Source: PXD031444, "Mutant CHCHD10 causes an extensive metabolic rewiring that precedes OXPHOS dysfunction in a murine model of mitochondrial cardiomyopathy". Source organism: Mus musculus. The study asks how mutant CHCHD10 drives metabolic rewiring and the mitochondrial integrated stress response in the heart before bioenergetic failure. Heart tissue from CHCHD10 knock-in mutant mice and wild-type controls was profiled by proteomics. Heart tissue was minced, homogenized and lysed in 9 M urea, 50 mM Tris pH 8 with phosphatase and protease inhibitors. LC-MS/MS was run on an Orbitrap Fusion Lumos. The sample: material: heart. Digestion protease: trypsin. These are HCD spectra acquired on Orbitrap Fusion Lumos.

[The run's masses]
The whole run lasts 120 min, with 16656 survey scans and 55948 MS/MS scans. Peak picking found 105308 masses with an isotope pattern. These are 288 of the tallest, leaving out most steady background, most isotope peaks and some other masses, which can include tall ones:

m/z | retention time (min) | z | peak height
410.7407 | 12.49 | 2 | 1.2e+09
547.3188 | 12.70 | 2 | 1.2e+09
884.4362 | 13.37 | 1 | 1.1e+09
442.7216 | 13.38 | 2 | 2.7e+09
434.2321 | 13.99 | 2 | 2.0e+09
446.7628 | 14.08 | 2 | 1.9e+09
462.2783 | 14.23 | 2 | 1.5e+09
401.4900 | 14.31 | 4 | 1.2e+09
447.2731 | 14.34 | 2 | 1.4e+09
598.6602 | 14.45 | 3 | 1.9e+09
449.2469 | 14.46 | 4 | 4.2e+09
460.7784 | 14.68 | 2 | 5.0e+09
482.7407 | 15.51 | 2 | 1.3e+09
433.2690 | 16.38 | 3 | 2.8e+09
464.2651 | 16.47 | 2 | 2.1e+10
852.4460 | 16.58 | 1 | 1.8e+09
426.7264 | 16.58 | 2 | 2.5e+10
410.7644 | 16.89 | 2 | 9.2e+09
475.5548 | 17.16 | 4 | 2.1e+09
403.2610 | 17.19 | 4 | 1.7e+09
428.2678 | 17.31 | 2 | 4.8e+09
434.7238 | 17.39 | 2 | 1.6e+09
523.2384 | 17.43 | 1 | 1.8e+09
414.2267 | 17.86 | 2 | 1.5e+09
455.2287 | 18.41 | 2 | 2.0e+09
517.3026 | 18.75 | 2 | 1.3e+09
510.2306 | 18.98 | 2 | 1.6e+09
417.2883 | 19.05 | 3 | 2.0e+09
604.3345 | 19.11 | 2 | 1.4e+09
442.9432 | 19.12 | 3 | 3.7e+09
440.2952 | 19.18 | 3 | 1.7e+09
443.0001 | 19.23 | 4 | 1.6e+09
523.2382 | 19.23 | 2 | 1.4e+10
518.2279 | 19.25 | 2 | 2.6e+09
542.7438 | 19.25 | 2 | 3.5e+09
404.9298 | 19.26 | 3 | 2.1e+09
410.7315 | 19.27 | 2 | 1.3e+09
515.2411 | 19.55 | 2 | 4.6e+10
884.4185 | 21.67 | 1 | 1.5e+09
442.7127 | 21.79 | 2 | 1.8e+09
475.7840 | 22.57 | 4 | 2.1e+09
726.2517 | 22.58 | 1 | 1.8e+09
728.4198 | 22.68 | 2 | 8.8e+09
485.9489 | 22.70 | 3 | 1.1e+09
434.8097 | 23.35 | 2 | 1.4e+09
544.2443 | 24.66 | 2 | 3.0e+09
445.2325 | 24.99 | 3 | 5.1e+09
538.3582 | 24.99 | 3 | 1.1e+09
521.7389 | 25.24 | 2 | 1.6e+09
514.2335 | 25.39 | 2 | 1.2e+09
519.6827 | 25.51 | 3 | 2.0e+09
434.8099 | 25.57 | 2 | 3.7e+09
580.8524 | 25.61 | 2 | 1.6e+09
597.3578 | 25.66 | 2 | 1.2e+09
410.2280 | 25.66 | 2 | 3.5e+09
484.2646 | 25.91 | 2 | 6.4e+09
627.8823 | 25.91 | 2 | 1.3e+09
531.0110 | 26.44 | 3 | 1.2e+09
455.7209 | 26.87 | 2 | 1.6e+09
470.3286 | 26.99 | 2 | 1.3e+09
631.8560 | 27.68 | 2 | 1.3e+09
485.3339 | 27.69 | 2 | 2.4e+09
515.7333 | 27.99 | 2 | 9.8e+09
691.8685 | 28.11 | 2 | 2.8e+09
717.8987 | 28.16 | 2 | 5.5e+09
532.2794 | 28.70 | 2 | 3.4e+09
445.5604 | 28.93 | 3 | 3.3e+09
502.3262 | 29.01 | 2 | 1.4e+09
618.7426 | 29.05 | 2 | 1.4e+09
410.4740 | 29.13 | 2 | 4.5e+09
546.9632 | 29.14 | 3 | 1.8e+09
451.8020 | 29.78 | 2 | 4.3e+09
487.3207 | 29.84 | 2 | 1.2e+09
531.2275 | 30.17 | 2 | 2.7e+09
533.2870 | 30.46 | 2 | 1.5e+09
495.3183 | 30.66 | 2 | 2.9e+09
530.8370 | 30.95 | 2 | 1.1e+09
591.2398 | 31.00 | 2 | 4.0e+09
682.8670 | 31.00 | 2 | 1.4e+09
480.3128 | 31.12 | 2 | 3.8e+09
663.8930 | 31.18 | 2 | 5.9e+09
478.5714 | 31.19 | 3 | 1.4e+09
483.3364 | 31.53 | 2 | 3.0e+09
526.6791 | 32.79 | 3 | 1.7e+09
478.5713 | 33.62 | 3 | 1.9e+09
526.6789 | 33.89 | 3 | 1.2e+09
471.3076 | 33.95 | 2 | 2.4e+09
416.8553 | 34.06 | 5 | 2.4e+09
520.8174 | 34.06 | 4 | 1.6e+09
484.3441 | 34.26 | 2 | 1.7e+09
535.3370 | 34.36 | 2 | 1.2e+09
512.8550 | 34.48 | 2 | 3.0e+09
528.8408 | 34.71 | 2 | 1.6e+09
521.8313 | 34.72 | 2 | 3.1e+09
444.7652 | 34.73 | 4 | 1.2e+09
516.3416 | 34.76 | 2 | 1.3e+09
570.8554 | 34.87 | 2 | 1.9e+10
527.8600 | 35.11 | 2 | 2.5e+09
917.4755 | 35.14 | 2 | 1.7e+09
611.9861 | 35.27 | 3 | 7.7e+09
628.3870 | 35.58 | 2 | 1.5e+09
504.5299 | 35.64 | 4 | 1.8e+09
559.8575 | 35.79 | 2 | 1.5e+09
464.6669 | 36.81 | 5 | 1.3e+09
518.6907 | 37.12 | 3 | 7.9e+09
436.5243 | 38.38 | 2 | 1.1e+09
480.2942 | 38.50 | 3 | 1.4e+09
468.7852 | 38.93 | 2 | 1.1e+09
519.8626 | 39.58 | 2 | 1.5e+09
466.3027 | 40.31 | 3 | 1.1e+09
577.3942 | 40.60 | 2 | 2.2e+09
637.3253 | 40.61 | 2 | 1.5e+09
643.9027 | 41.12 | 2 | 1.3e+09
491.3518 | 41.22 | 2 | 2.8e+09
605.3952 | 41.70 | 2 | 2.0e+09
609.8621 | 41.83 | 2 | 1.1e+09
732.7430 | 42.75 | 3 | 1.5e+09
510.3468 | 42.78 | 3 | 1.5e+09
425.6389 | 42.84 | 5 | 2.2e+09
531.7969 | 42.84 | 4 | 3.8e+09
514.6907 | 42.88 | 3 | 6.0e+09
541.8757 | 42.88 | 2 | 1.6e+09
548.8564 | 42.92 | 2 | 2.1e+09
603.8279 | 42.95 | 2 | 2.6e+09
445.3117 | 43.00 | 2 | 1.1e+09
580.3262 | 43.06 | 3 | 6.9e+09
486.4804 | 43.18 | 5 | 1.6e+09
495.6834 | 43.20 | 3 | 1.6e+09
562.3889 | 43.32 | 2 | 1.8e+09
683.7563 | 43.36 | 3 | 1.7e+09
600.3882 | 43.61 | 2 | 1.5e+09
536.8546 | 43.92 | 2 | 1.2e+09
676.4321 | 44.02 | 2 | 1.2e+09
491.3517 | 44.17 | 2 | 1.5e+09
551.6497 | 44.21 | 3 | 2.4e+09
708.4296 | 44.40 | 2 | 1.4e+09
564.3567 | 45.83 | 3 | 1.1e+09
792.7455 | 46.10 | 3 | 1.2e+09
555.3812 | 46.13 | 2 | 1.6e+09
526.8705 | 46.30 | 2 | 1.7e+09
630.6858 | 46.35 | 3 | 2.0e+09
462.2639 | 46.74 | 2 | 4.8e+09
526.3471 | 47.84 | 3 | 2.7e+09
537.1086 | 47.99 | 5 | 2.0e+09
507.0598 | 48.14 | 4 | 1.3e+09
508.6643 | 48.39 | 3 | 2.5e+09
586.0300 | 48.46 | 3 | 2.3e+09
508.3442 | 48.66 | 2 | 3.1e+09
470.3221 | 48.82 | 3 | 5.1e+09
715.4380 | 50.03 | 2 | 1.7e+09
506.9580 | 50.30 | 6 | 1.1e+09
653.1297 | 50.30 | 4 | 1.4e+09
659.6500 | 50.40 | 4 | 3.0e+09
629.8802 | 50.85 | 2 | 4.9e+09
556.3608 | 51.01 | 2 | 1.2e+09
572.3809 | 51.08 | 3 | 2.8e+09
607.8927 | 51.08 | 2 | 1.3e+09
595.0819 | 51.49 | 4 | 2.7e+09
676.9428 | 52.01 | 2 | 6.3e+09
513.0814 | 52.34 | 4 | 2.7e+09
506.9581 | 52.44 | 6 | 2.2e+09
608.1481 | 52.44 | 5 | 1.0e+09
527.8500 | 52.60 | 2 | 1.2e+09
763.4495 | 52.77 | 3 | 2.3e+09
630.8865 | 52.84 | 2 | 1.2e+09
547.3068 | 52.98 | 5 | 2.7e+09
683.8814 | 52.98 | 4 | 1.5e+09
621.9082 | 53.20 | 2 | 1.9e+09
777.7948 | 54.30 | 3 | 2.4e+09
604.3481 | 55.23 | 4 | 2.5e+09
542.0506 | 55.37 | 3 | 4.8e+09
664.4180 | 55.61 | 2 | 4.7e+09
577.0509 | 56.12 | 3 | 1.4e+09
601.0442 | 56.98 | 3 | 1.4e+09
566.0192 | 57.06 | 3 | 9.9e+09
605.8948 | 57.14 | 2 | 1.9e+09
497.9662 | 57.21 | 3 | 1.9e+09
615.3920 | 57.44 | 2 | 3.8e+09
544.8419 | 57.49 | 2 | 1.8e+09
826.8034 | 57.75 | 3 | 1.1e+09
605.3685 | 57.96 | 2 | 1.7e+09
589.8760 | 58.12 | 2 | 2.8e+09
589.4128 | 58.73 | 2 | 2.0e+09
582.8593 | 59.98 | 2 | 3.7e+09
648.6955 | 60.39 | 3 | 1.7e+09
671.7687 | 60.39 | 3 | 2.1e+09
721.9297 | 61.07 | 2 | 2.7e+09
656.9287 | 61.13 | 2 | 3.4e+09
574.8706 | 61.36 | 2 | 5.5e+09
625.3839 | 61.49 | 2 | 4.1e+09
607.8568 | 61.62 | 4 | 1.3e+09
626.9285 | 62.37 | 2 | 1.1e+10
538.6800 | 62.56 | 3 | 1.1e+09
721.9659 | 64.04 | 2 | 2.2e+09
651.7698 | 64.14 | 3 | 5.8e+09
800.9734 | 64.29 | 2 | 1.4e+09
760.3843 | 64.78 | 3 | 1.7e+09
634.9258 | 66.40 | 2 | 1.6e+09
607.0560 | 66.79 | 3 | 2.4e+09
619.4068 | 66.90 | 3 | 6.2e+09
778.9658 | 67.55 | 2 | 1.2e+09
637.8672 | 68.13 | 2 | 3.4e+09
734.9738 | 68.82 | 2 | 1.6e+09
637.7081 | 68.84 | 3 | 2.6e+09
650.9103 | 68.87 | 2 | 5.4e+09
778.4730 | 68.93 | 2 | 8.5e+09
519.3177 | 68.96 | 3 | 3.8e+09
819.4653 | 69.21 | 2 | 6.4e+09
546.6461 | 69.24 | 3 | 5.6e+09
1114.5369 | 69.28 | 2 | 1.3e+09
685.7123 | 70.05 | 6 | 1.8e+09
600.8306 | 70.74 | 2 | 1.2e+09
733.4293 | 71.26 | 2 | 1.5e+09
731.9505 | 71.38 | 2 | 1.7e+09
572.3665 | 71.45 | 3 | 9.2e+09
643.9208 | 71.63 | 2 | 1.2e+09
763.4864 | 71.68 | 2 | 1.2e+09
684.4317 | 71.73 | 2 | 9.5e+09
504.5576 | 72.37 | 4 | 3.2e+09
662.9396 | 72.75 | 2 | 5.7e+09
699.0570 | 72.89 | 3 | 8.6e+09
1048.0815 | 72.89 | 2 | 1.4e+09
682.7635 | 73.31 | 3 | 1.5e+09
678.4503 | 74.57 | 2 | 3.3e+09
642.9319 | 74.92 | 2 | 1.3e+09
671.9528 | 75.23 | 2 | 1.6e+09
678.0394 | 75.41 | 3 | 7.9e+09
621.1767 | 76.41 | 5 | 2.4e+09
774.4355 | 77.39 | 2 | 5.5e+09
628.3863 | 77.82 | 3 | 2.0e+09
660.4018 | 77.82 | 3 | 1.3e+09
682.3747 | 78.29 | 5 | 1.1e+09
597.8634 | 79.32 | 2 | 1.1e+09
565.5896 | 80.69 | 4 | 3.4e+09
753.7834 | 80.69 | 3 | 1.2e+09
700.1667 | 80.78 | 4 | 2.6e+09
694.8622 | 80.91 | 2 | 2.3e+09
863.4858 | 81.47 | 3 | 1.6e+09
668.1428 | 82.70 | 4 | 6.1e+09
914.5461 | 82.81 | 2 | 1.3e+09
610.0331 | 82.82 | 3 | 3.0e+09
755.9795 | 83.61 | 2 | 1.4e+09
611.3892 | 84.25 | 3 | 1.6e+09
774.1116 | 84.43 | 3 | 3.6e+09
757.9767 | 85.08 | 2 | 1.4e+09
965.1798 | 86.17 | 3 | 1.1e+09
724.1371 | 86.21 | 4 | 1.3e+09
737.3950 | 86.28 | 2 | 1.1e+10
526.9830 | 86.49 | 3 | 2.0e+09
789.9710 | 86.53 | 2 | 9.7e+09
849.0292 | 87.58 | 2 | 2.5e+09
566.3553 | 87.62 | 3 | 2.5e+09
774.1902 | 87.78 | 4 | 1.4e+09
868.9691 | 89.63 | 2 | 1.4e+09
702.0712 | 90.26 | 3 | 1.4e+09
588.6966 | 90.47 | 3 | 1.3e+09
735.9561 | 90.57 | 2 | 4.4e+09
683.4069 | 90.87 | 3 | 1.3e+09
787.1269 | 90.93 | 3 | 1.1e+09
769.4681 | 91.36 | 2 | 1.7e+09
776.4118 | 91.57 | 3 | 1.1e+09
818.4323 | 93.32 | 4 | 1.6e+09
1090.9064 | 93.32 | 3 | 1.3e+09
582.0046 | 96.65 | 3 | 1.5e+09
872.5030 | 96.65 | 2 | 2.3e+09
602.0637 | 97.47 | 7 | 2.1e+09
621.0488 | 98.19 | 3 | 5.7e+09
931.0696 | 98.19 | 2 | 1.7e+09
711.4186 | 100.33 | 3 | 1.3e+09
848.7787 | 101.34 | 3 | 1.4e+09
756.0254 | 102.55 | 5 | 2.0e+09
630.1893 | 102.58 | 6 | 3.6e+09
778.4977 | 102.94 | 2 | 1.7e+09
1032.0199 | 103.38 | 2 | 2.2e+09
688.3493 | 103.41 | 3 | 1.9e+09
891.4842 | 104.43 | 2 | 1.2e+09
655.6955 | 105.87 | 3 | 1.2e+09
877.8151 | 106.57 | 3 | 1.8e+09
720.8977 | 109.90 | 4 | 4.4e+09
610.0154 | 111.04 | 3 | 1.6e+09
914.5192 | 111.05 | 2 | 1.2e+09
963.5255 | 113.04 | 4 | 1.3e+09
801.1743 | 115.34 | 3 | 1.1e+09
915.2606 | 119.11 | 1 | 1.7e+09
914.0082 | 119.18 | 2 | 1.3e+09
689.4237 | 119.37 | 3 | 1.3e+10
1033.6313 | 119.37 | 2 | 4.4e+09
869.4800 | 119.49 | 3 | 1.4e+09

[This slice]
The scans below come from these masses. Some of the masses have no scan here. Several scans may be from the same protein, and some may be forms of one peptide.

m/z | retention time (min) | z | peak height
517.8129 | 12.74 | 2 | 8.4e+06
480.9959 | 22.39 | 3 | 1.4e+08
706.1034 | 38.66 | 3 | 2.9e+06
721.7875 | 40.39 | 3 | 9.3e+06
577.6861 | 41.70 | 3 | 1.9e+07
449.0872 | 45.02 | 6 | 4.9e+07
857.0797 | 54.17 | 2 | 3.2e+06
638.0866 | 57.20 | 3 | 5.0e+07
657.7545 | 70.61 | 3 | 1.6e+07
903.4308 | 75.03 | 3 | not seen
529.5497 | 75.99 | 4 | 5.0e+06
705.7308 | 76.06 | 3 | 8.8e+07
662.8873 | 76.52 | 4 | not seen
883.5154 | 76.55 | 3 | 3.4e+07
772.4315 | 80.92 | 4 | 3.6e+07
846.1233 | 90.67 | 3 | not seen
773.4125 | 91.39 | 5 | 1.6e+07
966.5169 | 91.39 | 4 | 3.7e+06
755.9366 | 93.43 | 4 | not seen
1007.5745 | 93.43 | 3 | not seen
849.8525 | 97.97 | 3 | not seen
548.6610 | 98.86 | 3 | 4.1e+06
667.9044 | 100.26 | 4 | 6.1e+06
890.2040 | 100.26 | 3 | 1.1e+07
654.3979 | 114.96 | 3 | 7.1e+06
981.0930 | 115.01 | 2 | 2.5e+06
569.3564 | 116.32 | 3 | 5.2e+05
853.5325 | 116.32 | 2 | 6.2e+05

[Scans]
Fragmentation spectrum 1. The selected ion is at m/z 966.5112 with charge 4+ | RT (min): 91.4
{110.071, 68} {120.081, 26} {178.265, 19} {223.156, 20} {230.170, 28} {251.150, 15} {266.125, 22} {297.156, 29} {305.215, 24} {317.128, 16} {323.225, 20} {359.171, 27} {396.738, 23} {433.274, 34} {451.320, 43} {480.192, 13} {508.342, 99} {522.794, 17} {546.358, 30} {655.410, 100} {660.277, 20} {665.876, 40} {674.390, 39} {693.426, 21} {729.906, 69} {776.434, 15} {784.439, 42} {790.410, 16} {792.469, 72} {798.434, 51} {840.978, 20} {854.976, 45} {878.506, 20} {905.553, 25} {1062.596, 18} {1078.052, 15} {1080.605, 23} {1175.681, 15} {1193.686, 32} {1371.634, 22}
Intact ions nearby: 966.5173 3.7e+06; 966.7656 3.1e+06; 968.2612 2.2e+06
Plausible peptides:
1. [TMTpro]-QIFGQTTIHQHIPFNWDSEFVQLHFGK[TMTpro] (almost certain, 99%)
Assigned peaks:
110.07  imm H
120.08  imm F
223.16  int(IH-CO)
251.15  int(IH)
266.13  int(HQ)
305.22  intact tag
359.17  int(PFN)
396.74  y4++
433.27  b1
451.32  y1
508.34  y2
546.36  b2
655.41  y3
660.28  int(PFNWD)
665.88  b9++
693.43  b3
729.91  b10++
792.47  y4
798.43  b11++
854.98  b12++
878.51  b5
905.55  y5
1062.60  b7-H2O
1078.05  y15++
1080.61  b7
1175.68  b8-H2O
1193.69  b8

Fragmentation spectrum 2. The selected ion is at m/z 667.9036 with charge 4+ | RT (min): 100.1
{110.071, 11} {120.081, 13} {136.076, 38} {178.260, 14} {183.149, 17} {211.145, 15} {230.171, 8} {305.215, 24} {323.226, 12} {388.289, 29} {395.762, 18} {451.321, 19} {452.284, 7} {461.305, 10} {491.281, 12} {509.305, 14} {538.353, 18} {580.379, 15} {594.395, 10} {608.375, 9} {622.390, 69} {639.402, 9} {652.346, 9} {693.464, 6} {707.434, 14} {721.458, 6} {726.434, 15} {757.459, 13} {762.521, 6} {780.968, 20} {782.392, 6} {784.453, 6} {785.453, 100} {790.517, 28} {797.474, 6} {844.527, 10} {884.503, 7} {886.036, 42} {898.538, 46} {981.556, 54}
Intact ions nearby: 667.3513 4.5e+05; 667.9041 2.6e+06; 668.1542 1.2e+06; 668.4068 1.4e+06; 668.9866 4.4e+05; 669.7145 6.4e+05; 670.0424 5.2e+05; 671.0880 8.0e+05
Plausible peptides:
1. [TMTpro]-FGLYLPLFK[TMTpro]PSASTSK[TMTpro] (almost certain, 99%)
Assigned peaks:
120.08  imm F
136.08  imm Y
183.15  int(LP-CO)
211.15  int(LP)
305.22  intact tag
451.32  y1
452.28  b1
491.28  y7++
509.31  b2
538.35  y2
580.38  int(FK[TMTpro])
594.40  a3
622.39  b3
639.40  y3
693.46  int(LFK[TMTpro])
707.43  y8++
726.43  y4
757.46  a4
780.97  y9++
785.45  b4
790.52  int(PLFK[TMTpro])
797.47  y5
844.53  b9++
884.50  y6
886.04  y11++
898.54  b5
981.56  y7

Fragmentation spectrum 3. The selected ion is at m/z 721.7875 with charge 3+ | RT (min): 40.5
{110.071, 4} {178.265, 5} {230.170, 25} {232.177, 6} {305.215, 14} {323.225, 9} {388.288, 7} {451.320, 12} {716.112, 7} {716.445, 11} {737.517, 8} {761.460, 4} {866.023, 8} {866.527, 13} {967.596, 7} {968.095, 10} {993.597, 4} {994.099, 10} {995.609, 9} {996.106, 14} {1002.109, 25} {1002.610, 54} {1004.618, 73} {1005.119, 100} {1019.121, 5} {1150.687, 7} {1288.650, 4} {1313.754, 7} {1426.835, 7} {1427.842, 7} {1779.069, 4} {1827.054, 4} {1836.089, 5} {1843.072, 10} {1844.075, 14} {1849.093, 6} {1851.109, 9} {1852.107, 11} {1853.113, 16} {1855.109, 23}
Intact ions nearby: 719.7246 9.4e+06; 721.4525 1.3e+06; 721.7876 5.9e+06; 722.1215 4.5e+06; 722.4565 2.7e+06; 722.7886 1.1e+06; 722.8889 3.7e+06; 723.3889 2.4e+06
Plausible peptides:
1. [TMTpro]-K[TMTpro]IYSTLAGNRK[TMTpro] (highly likely, 90%)
Assigned peaks:
305.22  intact tag
451.32  y1
716.11  prec-NH3+++
716.45  prec-NH3+++ iso1
737.52  b1
761.46  y4-NH3
1150.69  y8
1313.75  y9
1426.84  y10
1427.84  y10 iso1

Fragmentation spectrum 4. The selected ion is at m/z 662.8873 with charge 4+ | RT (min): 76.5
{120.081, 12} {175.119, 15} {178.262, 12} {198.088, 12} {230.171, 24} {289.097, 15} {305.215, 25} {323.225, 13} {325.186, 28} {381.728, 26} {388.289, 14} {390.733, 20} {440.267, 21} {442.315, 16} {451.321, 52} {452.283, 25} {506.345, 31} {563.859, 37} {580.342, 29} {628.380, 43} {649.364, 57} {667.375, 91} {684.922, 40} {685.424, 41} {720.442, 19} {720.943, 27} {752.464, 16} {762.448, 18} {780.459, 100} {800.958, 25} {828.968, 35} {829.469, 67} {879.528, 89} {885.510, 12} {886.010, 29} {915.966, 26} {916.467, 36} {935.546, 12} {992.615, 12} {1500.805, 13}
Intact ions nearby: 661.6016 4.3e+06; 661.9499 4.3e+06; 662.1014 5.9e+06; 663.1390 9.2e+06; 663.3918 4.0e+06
Plausible peptides:
1. [TMTpro]-FQSIVIGC[Carbamidomethyl]ALEDQK[TMTpro]K[TMTpro] (almost certain, 99%)
Assigned peaks:
120.08  imm F
289.10  int(GC[Carbamidomethyl]A)
305.22  intact tag
442.32  y2++
451.32  y1
452.28  b1
506.35  y3++
563.86  y4++
580.34  b2
628.38  y5++
649.36  b3-H2O
667.38  b3
684.92  y6++
685.42  y6++ iso1
720.44  y7++
720.94  y7++ iso1
752.46  a4
762.45  b4-H2O
780.46  b4
828.97  y9++
829.47  y9++ iso1
879.53  b5
885.51  y10++
992.62  b6

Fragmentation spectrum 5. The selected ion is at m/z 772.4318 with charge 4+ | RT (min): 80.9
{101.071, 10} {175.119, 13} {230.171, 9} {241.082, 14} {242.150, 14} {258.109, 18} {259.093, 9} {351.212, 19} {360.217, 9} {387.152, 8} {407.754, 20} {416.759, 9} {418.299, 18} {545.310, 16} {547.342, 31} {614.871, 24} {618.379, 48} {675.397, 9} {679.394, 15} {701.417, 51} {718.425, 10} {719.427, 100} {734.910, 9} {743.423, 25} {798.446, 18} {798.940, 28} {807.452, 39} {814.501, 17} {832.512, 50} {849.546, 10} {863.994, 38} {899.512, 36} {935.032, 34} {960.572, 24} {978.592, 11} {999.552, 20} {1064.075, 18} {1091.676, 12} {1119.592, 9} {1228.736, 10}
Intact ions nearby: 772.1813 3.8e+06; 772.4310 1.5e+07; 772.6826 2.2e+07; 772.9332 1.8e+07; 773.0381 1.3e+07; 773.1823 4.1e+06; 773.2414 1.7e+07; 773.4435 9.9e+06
Plausible peptides:
1. [TMTpro]-LEATLQEEAAIQQEHLEELK[TMTpro]R (almost certain, 99%)
Assigned peaks:
101.07  imm Q
175.12  y1
241.08  int(EE-H2O)
242.15  int(LQ)
258.11  int(QE)
259.09  int(EE)
387.15  int(QEE)
418.30  b1
547.34  b2
614.87  y7++
618.38  b3
679.39  y8++
701.42  b4-H2O
719.43  b4
734.91  y9-NH3++
743.42  y9++
798.45  y10-H2O++
798.94  y10-NH3++
807.45  y10++
814.50  b5-H2O
832.51  b5
849.55  y4
863.99  y11++
899.51  y12++
935.03  y13++
960.57  b6
978.59  y5
999.55  y14++
1064.08  y15++
1091.68  y6
1119.59  b17++
1228.74  y7

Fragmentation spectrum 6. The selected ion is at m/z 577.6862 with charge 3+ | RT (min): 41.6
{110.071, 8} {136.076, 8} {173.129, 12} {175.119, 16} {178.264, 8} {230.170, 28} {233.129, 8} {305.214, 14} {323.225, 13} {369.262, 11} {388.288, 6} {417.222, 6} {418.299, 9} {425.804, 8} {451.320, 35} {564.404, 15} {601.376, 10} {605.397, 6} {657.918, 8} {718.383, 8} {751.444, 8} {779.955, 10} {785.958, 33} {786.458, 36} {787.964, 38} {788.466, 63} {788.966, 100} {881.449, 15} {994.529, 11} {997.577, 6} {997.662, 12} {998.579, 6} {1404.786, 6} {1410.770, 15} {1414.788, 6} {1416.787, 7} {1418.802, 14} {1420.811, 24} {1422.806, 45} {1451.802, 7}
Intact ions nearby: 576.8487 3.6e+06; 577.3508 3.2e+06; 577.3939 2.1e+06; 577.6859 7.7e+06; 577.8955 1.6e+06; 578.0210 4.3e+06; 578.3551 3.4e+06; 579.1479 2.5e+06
Relative to scan 3, the neutral mass is about 432.30 Da lighter. Shifted by that mass: that scan's y8 to 718.38 (y7 here), y9 to 881.45 (y8 here), y10 to 994.53 (y9 here).
Plausible peptides:
1. [TMTpro]-K[TMTpro]IYSTLAGNR (highly likely, 90%)
Assigned peaks:
136.08  imm Y
175.12  y1
305.21  intact tag
369.26  b1++
417.22  y4
425.80  b2++
601.38  b5++
657.92  b6++
718.38  y7
881.45  y8
994.53  y9

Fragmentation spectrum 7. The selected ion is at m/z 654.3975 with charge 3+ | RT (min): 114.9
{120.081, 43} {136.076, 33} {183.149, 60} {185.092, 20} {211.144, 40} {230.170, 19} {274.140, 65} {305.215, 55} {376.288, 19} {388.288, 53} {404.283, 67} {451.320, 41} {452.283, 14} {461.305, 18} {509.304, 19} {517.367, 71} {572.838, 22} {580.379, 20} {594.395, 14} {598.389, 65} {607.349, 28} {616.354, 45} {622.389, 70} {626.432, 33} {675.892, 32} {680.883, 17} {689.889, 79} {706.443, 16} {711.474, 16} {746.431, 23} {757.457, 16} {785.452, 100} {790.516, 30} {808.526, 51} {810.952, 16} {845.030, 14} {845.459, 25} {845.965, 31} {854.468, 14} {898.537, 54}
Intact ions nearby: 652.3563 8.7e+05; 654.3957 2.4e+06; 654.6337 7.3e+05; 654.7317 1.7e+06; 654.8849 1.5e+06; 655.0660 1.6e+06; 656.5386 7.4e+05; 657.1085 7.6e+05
Compared with scan 2, this peptide measures about 707.41 Da lighter. The peaks in common include that scan's b1, b2, b3, b4 and b5. Shifted by that mass: that scan's y7 to 274.14 (y3 here).
Plausible peptides:
1. [TMTpro]-FGLYLPLFK[TMTpro]PSA (almost certain, 99%)
Assigned peaks:
120.08  imm F
136.08  imm Y
274.14  y3
305.22  intact tag
452.28  b1
509.30  b2
594.40  a3
622.39  b3
706.44  y4
757.46  a4
785.45  b4
790.52  int(PLFK[TMTpro])
898.54  b5

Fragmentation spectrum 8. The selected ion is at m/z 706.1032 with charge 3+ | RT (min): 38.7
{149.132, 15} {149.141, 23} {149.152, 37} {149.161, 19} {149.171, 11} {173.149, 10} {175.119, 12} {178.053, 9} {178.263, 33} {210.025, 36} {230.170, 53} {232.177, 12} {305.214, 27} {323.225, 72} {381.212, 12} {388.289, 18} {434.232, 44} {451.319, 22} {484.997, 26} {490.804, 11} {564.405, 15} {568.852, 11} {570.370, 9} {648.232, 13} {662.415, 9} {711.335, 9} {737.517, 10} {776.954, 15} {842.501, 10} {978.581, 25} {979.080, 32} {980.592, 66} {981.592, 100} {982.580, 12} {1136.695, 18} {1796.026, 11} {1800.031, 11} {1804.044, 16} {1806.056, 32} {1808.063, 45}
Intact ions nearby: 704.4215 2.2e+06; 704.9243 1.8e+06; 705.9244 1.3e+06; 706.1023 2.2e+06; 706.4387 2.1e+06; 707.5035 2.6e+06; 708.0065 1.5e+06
Plausible peptides: unassigned

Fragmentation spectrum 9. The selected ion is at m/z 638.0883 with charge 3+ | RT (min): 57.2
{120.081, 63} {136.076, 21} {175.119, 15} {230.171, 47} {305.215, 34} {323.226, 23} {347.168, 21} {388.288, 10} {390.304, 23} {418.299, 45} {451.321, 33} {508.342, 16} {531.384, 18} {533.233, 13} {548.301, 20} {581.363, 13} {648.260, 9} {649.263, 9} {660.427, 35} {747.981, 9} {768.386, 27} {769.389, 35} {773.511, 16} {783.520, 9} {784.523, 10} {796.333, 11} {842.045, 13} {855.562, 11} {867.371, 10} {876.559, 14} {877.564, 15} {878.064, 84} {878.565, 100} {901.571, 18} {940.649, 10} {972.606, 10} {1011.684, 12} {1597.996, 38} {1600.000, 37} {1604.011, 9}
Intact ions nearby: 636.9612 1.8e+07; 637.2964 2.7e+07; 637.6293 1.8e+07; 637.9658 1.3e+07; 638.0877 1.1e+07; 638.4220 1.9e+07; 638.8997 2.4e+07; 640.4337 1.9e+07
Plausible peptides:
1. [TMTpro]-LLELQAGK[TMTpro]K[TMTpro] (almost certain, 98%)
Assigned peaks:
305.22  intact tag
390.30  a1
418.30  b1
451.32  y1
531.38  b2
660.43  b3
747.98  y8++
773.51  b4
901.57  b5
940.65  y3
972.61  b6
1011.68  y4
Likely co-fragmented peptide: [TMTpro]-GGEYGFGAAFDADGDR (3+), giving y1 175.12, y3 347.17, y5 533.23, b3 548.30, y6 648.26, b5 768.39

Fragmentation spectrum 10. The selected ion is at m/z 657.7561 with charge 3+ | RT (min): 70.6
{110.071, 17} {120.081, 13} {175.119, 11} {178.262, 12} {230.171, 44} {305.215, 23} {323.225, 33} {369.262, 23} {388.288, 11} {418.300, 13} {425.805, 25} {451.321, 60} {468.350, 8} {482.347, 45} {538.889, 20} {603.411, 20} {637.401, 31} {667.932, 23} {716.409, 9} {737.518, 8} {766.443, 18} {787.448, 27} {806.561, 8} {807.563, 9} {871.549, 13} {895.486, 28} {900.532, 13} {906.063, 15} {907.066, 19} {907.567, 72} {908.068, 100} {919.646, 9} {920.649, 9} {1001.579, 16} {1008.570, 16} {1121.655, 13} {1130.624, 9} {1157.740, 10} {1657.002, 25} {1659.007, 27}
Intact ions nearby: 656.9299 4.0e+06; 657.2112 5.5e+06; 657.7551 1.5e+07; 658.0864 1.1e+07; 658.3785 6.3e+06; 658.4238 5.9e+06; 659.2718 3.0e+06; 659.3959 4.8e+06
Plausible peptides:
1. [TMTpro]-K[TMTpro]ILIEEWK[TMTpro] (almost certain, 99%)
Assigned peaks:
305.22  intact tag
369.26  b1++
425.81  b2++
451.32  y1
482.35  b3++
538.89  b4++
603.41  b5++
637.40  y2
667.93  b6++
737.52  b1
766.44  y3
895.49  y4
1008.57  y5
1121.66  y6

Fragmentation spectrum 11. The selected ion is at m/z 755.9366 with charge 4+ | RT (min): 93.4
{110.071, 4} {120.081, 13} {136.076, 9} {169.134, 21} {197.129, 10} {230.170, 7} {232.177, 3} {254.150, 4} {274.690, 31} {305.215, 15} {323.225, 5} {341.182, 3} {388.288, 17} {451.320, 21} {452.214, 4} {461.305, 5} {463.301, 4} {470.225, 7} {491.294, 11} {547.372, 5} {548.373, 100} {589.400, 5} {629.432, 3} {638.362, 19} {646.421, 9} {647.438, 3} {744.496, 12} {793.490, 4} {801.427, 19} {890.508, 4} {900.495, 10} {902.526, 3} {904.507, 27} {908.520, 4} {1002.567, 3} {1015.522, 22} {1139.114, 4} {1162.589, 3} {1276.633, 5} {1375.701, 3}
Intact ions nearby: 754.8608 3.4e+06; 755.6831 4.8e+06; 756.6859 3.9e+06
Plausible peptides:
1. [TMTpro]-WFYVDFGGVK[TMTpro]PVGSEPVPK[TMTpro] (almost certain, 99%)
Assigned peaks:
120.08  imm F
136.08  imm Y
169.13  int(PV-CO)
197.13  int(PV)
254.15  int(PVG)
274.69  y2++
305.22  intact tag
341.18  int(PVGS)
451.32  y1
463.30  a1
470.23  int(PVGSE)
491.29  b1
548.37  y2
589.40  int(GVK[TMTpro])
629.43  y3-H2O
638.36  b2
646.42  int(GGVK[TMTpro])
647.44  y3
744.50  y4
801.43  b3
900.50  b4
904.51  b10++
1002.57  b12++
1015.52  b5
1139.11  b15++
1162.59  b6
1276.63  b8
1375.70  b9

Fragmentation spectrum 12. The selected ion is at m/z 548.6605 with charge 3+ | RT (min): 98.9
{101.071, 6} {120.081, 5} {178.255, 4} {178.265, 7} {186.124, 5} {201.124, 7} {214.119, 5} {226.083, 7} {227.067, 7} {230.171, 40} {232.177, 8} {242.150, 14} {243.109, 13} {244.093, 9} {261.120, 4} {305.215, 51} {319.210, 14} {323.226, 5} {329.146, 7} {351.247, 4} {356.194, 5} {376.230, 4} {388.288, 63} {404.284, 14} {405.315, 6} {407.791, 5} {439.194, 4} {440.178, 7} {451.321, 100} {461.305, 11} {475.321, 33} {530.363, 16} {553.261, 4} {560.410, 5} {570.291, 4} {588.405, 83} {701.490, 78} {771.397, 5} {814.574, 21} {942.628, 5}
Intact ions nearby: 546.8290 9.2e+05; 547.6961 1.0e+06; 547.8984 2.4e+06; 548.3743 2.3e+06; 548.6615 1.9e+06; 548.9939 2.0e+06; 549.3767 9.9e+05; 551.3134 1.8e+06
Plausible peptides:
1. [TMTpro]-VALILQNVDLQN (almost certain, 99%)
Assigned peaks:
101.07  imm Q
243.11  y2-H2O
244.09  y2-NH3
261.12  y2
305.22  intact tag
329.15  int(NVD)
356.19  y3-H2O
404.28  b1
475.32  b2
560.41  a3
570.29  y5-H2O
588.41  b3
701.49  b4
814.57  b5
942.63  b6

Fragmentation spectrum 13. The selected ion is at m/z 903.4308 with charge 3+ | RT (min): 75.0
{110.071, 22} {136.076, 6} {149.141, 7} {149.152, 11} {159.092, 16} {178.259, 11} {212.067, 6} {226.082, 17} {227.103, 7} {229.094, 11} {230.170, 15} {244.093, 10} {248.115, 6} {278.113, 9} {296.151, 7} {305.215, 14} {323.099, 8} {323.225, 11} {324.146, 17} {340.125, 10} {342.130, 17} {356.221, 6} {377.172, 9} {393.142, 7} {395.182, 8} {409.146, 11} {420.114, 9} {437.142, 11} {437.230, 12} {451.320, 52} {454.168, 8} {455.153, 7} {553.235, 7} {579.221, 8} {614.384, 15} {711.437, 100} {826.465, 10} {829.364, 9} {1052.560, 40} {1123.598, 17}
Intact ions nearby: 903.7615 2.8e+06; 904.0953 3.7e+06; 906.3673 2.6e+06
Plausible peptides:
1. ENNNVNYDWIHWAPEDPYK[TMTpro] (highly likely, 90%)
Assigned peaks:
110.07  imm H
136.08  imm Y
159.09  imm W
226.08  b2-H2O
227.10  int(PE)
229.09  int(NN)
244.09  b2
278.11  int(NY)
296.15  int(HW-CO)
305.22  intact tag
324.15  int(HW)
340.13  b3-H2O
342.13  int(PED)
356.22  y3++
393.14  int(NYD)
395.18  int(HWA)
437.23  int(WIH)
451.32  y1
454.17  b4-H2O
455.15  b4-NH3
553.24  b5-H2O
579.22  int(NYDW)
614.38  y2
711.44  y3
826.47  y4
1052.56  y6
1123.60  y7

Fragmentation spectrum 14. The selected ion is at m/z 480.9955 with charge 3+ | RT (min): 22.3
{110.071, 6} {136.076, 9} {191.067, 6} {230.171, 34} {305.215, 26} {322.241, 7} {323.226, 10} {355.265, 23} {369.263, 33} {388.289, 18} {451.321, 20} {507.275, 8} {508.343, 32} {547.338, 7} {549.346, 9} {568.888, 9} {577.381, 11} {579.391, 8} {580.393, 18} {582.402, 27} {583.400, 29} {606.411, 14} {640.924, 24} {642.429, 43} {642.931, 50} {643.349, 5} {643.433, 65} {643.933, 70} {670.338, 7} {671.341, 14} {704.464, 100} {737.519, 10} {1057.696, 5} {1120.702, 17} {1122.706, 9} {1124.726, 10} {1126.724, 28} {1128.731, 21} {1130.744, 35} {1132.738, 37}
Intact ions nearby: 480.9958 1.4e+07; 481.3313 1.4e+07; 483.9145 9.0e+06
Plausible peptides: unassigned

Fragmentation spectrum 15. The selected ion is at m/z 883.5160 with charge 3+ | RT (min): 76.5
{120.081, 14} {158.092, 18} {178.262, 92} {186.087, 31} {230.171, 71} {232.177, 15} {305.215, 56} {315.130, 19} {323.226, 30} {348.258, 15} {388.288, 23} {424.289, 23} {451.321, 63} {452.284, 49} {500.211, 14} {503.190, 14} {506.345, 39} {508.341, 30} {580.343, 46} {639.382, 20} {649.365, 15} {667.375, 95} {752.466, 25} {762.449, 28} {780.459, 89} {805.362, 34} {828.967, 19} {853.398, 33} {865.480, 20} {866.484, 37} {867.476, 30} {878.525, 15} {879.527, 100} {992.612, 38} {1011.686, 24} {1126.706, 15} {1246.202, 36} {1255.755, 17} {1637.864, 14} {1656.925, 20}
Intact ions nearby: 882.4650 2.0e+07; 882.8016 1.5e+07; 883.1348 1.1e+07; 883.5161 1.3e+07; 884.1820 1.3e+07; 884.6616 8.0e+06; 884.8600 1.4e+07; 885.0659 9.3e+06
The same neutral mass as scan 4, at another charge and at about the same time. Recurring here: scan 4's b2, b3, b4, b5, b6, y1, y3++ and y9++.
Plausible peptides:
1. [TMTpro]-FQSIVIGC[Carbamidomethyl]ALEDQK[TMTpro]K[TMTpro] (almost certain, 99%)
Assigned peaks:
120.08  imm F
305.22  intact tag
424.29  a1
451.32  y1
452.28  b1
506.35  y3++
580.34  b2
639.38  a3
649.37  b3-H2O
667.38  b3
752.47  a4
762.45  b4-H2O
780.46  b4
828.97  y9++
879.53  b5
992.61  b6
1011.69  y3
1126.71  y4
1255.76  y5
1637.86  b12
1656.93  y9

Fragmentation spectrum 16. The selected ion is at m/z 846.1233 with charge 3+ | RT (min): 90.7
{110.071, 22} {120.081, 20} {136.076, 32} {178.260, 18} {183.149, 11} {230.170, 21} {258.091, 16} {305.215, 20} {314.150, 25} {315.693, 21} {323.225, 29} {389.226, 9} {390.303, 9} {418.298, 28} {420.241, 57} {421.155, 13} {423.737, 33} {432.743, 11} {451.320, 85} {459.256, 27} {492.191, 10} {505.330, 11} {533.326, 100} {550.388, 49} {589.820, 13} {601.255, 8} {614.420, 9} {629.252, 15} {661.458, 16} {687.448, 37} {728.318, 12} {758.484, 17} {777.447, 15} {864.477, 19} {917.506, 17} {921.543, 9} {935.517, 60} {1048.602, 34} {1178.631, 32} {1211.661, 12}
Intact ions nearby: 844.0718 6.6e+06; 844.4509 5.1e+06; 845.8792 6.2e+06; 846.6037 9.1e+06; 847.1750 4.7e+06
Plausible peptides:
1. [TMTpro]-DIPFSAIYFPC[Carbamidomethyl]YAHVK[TMTpro] (almost certain, 99%)
Assigned peaks:
110.07  imm H
120.08  imm F
136.08  imm Y
258.09  int(PC[Carbamidomethyl])
305.22  intact tag
420.24  b1
421.16  int(PC[Carbamidomethyl]Y)
451.32  y1
492.19  int(PC[Carbamidomethyl]YA)
505.33  a2
533.33  b2
550.39  y2
589.82  y7++
629.25  int(PC[Carbamidomethyl]YAH)
687.45  y3
728.32  int(PC[Carbamidomethyl]YAHV)
758.48  y4
777.45  b4
864.48  b5
917.51  b6-H2O
921.54  y5
935.52  b6
1048.60  b7
1178.63  y7
1211.66  b8

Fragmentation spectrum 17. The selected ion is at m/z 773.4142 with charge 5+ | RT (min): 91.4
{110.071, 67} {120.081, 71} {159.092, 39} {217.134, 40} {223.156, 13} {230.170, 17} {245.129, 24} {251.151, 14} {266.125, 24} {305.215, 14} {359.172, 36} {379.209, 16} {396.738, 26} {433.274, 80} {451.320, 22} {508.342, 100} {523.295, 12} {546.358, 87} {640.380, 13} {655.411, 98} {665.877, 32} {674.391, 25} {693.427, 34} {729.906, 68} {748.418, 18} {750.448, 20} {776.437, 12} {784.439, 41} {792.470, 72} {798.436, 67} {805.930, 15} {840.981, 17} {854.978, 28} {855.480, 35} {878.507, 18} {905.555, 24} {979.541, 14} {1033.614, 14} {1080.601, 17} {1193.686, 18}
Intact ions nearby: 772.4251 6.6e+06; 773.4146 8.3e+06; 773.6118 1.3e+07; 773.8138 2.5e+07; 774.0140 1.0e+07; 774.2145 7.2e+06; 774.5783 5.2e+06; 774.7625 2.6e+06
Same neutral mass as scan 1, in a different charge state and at about the same time. Shared peaks include scan 1's b11++, b12++, y1, y2, y3, y4, y4++ and y5.
Plausible peptides:
1. [TMTpro]-QIFGQTTIHQHIPFNWDSEFVQLHFGK[TMTpro] (almost certain, 99%)
Assigned peaks:
110.07  imm H
120.08  imm F
159.09  imm W
217.13  int(PF-CO)
223.16  int(IH-CO)
245.13  int(PF)
251.15  int(IH)
266.13  int(HQ)
305.22  intact tag
359.17  int(PFN)
379.21  int(IHQ)
396.74  y4++
433.27  b1
451.32  y1
508.34  y2
546.36  b2
640.38  y8++
655.41  y3
665.88  b9++
693.43  b3
729.91  b10++
748.42  y10++
750.45  b4
792.47  y4
798.44  b11++
805.93  y11++
854.98  b12++
855.48  b12++ iso1
878.51  b5
905.56  y5
1033.61  y6
1080.60  b7
1193.69  b8

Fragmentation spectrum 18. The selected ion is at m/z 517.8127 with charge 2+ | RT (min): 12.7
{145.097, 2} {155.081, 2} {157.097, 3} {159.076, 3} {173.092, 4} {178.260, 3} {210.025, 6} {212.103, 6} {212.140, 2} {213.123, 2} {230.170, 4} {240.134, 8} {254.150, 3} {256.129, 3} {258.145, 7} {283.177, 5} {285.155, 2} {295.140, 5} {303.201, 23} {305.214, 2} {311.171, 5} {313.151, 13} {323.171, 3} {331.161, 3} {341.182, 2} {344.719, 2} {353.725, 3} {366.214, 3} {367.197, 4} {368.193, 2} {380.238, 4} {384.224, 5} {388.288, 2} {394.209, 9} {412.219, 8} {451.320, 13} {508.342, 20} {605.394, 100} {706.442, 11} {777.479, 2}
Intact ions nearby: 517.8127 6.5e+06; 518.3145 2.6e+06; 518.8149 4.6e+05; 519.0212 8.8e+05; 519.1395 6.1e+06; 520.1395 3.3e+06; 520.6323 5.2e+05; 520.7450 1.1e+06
Plausible peptides:
1. VGTATPGK[TMTpro] (almost certain, 99%)
Assigned peaks:
145.10  int(TA-CO)
155.08  int(PG)
157.10  b2
159.08  int(GT)
173.09  int(TA)
240.13  b3-H2O
256.13  int(TPG)
258.15  b3
305.21  intact tag
311.17  b4-H2O
331.16  int(GTAT)
344.72  y4-H2O++
353.73  y4++
380.24  y5-H2O++
412.22  b5-H2O
451.32  y1
508.34  y2
605.39  y3
706.44  y4
777.48  y5

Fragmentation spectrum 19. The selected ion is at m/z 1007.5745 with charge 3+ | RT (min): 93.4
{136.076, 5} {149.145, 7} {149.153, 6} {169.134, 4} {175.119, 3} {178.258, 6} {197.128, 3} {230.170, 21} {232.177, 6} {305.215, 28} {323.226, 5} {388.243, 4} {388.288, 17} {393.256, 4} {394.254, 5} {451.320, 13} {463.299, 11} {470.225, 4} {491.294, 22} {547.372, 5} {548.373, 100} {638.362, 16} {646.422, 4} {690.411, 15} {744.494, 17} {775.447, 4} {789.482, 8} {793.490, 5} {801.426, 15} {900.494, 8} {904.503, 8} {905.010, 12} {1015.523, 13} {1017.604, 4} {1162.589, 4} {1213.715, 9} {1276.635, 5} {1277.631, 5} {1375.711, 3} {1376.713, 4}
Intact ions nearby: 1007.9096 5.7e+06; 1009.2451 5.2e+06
The same neutral mass as scan 11, in a different charge state and at about the same time. Shared peaks include scan 11's b5, b6, b8, b9, b10++, y1, y2 and y4.
Plausible peptides:
1. [TMTpro]-WFYVDFGGVK[TMTpro]PVGSEPVPK[TMTpro] (almost certain, 99%)
Assigned peaks:
136.08  imm Y
169.13  int(PV-CO)
197.13  int(PV)
305.22  intact tag
451.32  y1
463.30  a1
470.23  int(PVGSE)
491.29  b1
548.37  y2
638.36  b2
646.42  int(GGVK[TMTpro])
744.49  y4
801.43  b3
900.49  b4
904.50  b10++
905.01  b10++ iso1
1015.52  b5
1162.59  b6
1213.72  y9
1276.64  b8
1277.63  b8 iso1
1375.71  b9
1376.71  b9 iso1

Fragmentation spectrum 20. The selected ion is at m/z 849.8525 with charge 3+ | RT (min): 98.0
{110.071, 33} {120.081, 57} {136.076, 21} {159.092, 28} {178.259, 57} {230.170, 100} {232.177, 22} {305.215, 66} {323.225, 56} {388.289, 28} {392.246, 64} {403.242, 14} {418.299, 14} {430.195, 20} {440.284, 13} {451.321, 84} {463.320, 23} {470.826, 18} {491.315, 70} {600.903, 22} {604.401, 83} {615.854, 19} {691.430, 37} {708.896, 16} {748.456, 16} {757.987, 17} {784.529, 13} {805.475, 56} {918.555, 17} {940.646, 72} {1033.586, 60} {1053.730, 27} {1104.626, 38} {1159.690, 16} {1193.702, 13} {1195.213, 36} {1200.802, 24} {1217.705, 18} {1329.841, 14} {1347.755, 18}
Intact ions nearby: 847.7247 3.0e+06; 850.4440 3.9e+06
Plausible peptides:
1. [TMTpro]-SVISGGLDALEFIGK[TMTpro]K[TMTpro] at M+1 (almost certain, 99%)
Assigned peaks:
120.08  imm F
305.22  intact tag
392.25  b1
451.32  y1
463.32  a2
470.83  y3++
491.32  b2
600.90  y5++
604.40  b3
691.43  b4
748.46  b5
805.48  b6
918.56  b7
940.65  y3
1033.59  b8
1053.73  y4
1104.63  b9
1200.80  y5
1217.71  b10
1329.84  y6

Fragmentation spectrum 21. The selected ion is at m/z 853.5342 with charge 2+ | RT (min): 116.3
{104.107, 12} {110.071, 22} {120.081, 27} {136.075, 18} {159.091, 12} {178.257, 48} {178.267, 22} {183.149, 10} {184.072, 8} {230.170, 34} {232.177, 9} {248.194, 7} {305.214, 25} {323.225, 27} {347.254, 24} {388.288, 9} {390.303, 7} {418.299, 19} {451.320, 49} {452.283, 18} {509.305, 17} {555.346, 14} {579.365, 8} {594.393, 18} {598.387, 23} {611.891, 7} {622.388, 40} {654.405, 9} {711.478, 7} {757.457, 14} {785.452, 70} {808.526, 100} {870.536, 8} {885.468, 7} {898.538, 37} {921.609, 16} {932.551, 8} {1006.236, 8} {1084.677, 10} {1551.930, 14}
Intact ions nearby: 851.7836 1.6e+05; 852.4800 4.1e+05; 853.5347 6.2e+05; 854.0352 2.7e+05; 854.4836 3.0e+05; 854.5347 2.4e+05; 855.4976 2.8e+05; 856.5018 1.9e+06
Against scan 7, this peptide measures about 255.12 Da lighter. The peaks in common include that scan's b1, b2, b3, b4 and b5. Moved by the same mass: that scan's y4 to 451.32 (y1 here).
Plausible peptides:
1. [TMTpro]-FGLYLPLFK[TMTpro] (almost certain, 99%)
Assigned peaks:
120.08  imm F
136.08  imm Y
305.21  intact tag
451.32  y1
452.28  b1
509.31  b2
594.39  a3
598.39  y2
622.39  b3
711.48  y3
757.46  a4
785.45  b4
808.53  y4
870.54  a5
898.54  b5
921.61  y5
1084.68  y6

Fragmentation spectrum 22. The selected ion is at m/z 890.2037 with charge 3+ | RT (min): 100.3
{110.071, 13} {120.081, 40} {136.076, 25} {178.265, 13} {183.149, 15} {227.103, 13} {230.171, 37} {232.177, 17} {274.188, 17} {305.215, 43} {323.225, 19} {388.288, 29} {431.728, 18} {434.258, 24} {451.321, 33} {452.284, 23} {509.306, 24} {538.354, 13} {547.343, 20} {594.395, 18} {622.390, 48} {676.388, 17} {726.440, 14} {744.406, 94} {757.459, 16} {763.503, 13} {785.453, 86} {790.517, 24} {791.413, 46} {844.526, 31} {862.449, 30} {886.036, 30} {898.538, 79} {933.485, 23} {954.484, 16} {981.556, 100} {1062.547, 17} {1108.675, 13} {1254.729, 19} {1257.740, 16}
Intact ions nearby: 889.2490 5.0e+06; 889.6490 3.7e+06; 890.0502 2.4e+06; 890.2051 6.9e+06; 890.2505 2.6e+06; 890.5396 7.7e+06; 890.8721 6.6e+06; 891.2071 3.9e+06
The same neutral mass as scan 2, at another charge and at about the same time. Recurring here: scan 2's b4, b5, b9++, y1, y2, y4, y7 and y11++.
Plausible peptides:
1. [TMTpro]-FGLYLPLFK[TMTpro]PSASTSK[TMTpro] (almost certain, 99%)
Assigned peaks:
120.08  imm F
136.08  imm Y
305.22  intact tag
451.32  y1
452.28  b1
509.31  b2
538.35  y2
594.40  a3
622.39  b3
726.44  y4
757.46  a4
785.45  b4
790.52  int(PLFK[TMTpro])
844.53  b9++
886.04  y11++
898.54  b5
981.56  y7
1108.68  b7

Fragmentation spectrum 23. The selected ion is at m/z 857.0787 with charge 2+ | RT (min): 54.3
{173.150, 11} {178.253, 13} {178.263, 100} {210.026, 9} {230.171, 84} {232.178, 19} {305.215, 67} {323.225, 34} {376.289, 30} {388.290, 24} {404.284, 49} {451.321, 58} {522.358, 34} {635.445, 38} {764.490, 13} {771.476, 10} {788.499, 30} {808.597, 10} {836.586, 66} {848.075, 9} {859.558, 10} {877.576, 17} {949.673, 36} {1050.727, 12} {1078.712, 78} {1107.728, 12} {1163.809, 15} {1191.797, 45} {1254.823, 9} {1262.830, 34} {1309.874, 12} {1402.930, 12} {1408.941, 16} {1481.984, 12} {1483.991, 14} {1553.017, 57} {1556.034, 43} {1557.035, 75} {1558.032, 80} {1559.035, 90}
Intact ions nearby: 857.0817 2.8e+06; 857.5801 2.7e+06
Plausible peptides:
1. [TMTpro]-VK[TMTpro]LELAK[TMTpro] (almost certain, 99%)
Assigned peaks:
305.22  intact tag
376.29  a1
404.28  b1
451.32  y1
522.36  y2
635.45  y3
764.49  y4
808.60  a2
836.59  b2
848.08  prec-H2O++
859.56  y5-H2O
877.58  y5
949.67  b3
1078.71  b4
1163.81  a5
1191.80  b5
1262.83  b6
1309.87  y6

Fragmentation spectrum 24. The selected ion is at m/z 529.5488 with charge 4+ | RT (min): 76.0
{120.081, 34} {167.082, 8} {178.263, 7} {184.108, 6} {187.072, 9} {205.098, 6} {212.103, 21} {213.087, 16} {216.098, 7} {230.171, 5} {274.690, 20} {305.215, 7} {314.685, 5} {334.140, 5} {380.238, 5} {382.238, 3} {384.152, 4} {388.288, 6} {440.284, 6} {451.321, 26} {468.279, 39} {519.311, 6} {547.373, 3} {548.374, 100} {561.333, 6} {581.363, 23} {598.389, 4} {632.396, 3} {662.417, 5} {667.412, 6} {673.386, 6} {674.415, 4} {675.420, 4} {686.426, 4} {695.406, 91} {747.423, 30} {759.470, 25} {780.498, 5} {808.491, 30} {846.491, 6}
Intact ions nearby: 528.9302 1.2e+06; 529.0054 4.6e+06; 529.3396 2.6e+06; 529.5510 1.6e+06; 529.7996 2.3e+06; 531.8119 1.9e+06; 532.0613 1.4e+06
Plausible peptides:
1. [TMTpro]-YLNIFGESQPNPK[TMTpro] (almost certain, 99%)
Assigned peaks:
120.08  imm F
184.11  int(PN-CO)
187.07  int(GE)
205.10  int(FG)
212.10  int(PN)
216.10  int(SQ)
274.69  y2++
305.22  intact tag
334.14  int(FGE)
380.24  y4++
440.28  a1
451.32  y1
468.28  b1
548.37  y2
581.36  b2
662.42  y3
667.41  a3
695.41  b3
759.47  y4
780.50  a4
808.49  b4

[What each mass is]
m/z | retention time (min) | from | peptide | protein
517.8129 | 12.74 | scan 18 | VGTATPGK[TMTpro] | Gbe1
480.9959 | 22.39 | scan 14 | unknown | -
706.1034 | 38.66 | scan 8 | unknown | -
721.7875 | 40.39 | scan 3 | [TMTpro]-K[TMTpro]IYSTLAGNRK[TMTpro] | Slc25a13
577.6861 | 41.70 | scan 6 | [TMTpro]-K[TMTpro]IYSTLAGNR | Slc25a13
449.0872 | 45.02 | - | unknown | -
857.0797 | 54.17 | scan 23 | [TMTpro]-VK[TMTpro]LELAK[TMTpro] | Letm1
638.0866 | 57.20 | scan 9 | [TMTpro]-LLELQAGK[TMTpro]K[TMTpro] | Prkcsh
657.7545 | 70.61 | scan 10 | [TMTpro]-K[TMTpro]ILIEEWK[TMTpro] | Prkcsh
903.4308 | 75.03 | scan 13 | ENNNVNYDWIHWAPEDPYK[TMTpro] | Gbe1
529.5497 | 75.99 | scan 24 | [TMTpro]-YLNIFGESQPNPK[TMTpro] | Slc25a13
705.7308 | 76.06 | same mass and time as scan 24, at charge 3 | [TMTpro]-YLNIFGESQPNPK[TMTpro] | Slc25a13
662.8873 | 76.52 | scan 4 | [TMTpro]-FQSIVIGC[Carbamidomethyl]ALEDQK[TMTpro]K[TMTpro] | Bag2
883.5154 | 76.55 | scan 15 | [TMTpro]-FQSIVIGC[Carbamidomethyl]ALEDQK[TMTpro]K[TMTpro] | Bag2
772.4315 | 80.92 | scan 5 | [TMTpro]-LEATLQEEAAIQQEHLEELK[TMTpro]R | Letm1
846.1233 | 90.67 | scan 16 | [TMTpro]-DIPFSAIYFPC[Carbamidomethyl]YAHVK[TMTpro] | Slc25a13
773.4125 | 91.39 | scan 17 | [TMTpro]-QIFGQTTIHQHIPFNWDSEFVQLHFGK[TMTpro] | Slc25a13
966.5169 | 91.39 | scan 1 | [TMTpro]-QIFGQTTIHQHIPFNWDSEFVQLHFGK[TMTpro] | Slc25a13
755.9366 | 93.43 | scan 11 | [TMTpro]-WFYVDFGGVK[TMTpro]PVGSEPVPK[TMTpro] | Slc25a13
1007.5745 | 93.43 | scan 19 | [TMTpro]-WFYVDFGGVK[TMTpro]PVGSEPVPK[TMTpro] | Slc25a13
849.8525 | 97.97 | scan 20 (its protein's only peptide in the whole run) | [TMTpro]-SVISGGLDALEFIGK[TMTpro]K[TMTpro] at M+1 | Fam114a2 (rests on one peptide)
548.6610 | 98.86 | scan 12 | [TMTpro]-VALILQNVDLQN | Gbe1
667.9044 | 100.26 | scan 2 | [TMTpro]-FGLYLPLFK[TMTpro]PSASTSK[TMTpro] | Slc25a13
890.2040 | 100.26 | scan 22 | [TMTpro]-FGLYLPLFK[TMTpro]PSASTSK[TMTpro] | Slc25a13
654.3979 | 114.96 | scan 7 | [TMTpro]-FGLYLPLFK[TMTpro]PSA | Slc25a13
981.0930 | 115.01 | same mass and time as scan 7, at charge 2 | [TMTpro]-FGLYLPLFK[TMTpro]PSA | Slc25a13
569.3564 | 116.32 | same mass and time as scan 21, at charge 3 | [TMTpro]-FGLYLPLFK[TMTpro] | Slc25a13
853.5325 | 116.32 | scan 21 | [TMTpro]-FGLYLPLFK[TMTpro] | Slc25a13

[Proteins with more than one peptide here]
- Scans 1, 2, 3, 6, 7, 11, 16, 17, 19, 21, 22 and 24: 9 peptides of Electrogenic aspartate/glutamate antiporter SLC25A13, mitochondrial (Slc25a13, Q9QXX4). These scans cover residues 44-56, 114-140, 235-245, 494-509, 607-625 and 655-670 of its 676 residues.
- Scans 5 and 23: 2 peptides of Mitochondrial proton/calcium exchanger protein (Letm1, Q9Z2I0). These scans cover residues 255-261 and 465-485 of its 738 residues.
- Scans 9 and 10: 2 peptides of Glucosidase 2 subunit beta (Prkcsh, O08795). These scans cover residues 142-149 and 159-167 of its 521 residues.
- Scans 12, 13 and 18: 3 peptides of 1,4-alpha-glucan-branching enzyme (Gbe1, Q9D6Y9). These scans cover residues 167-185, 638-645 and 691-702 of its 702 residues.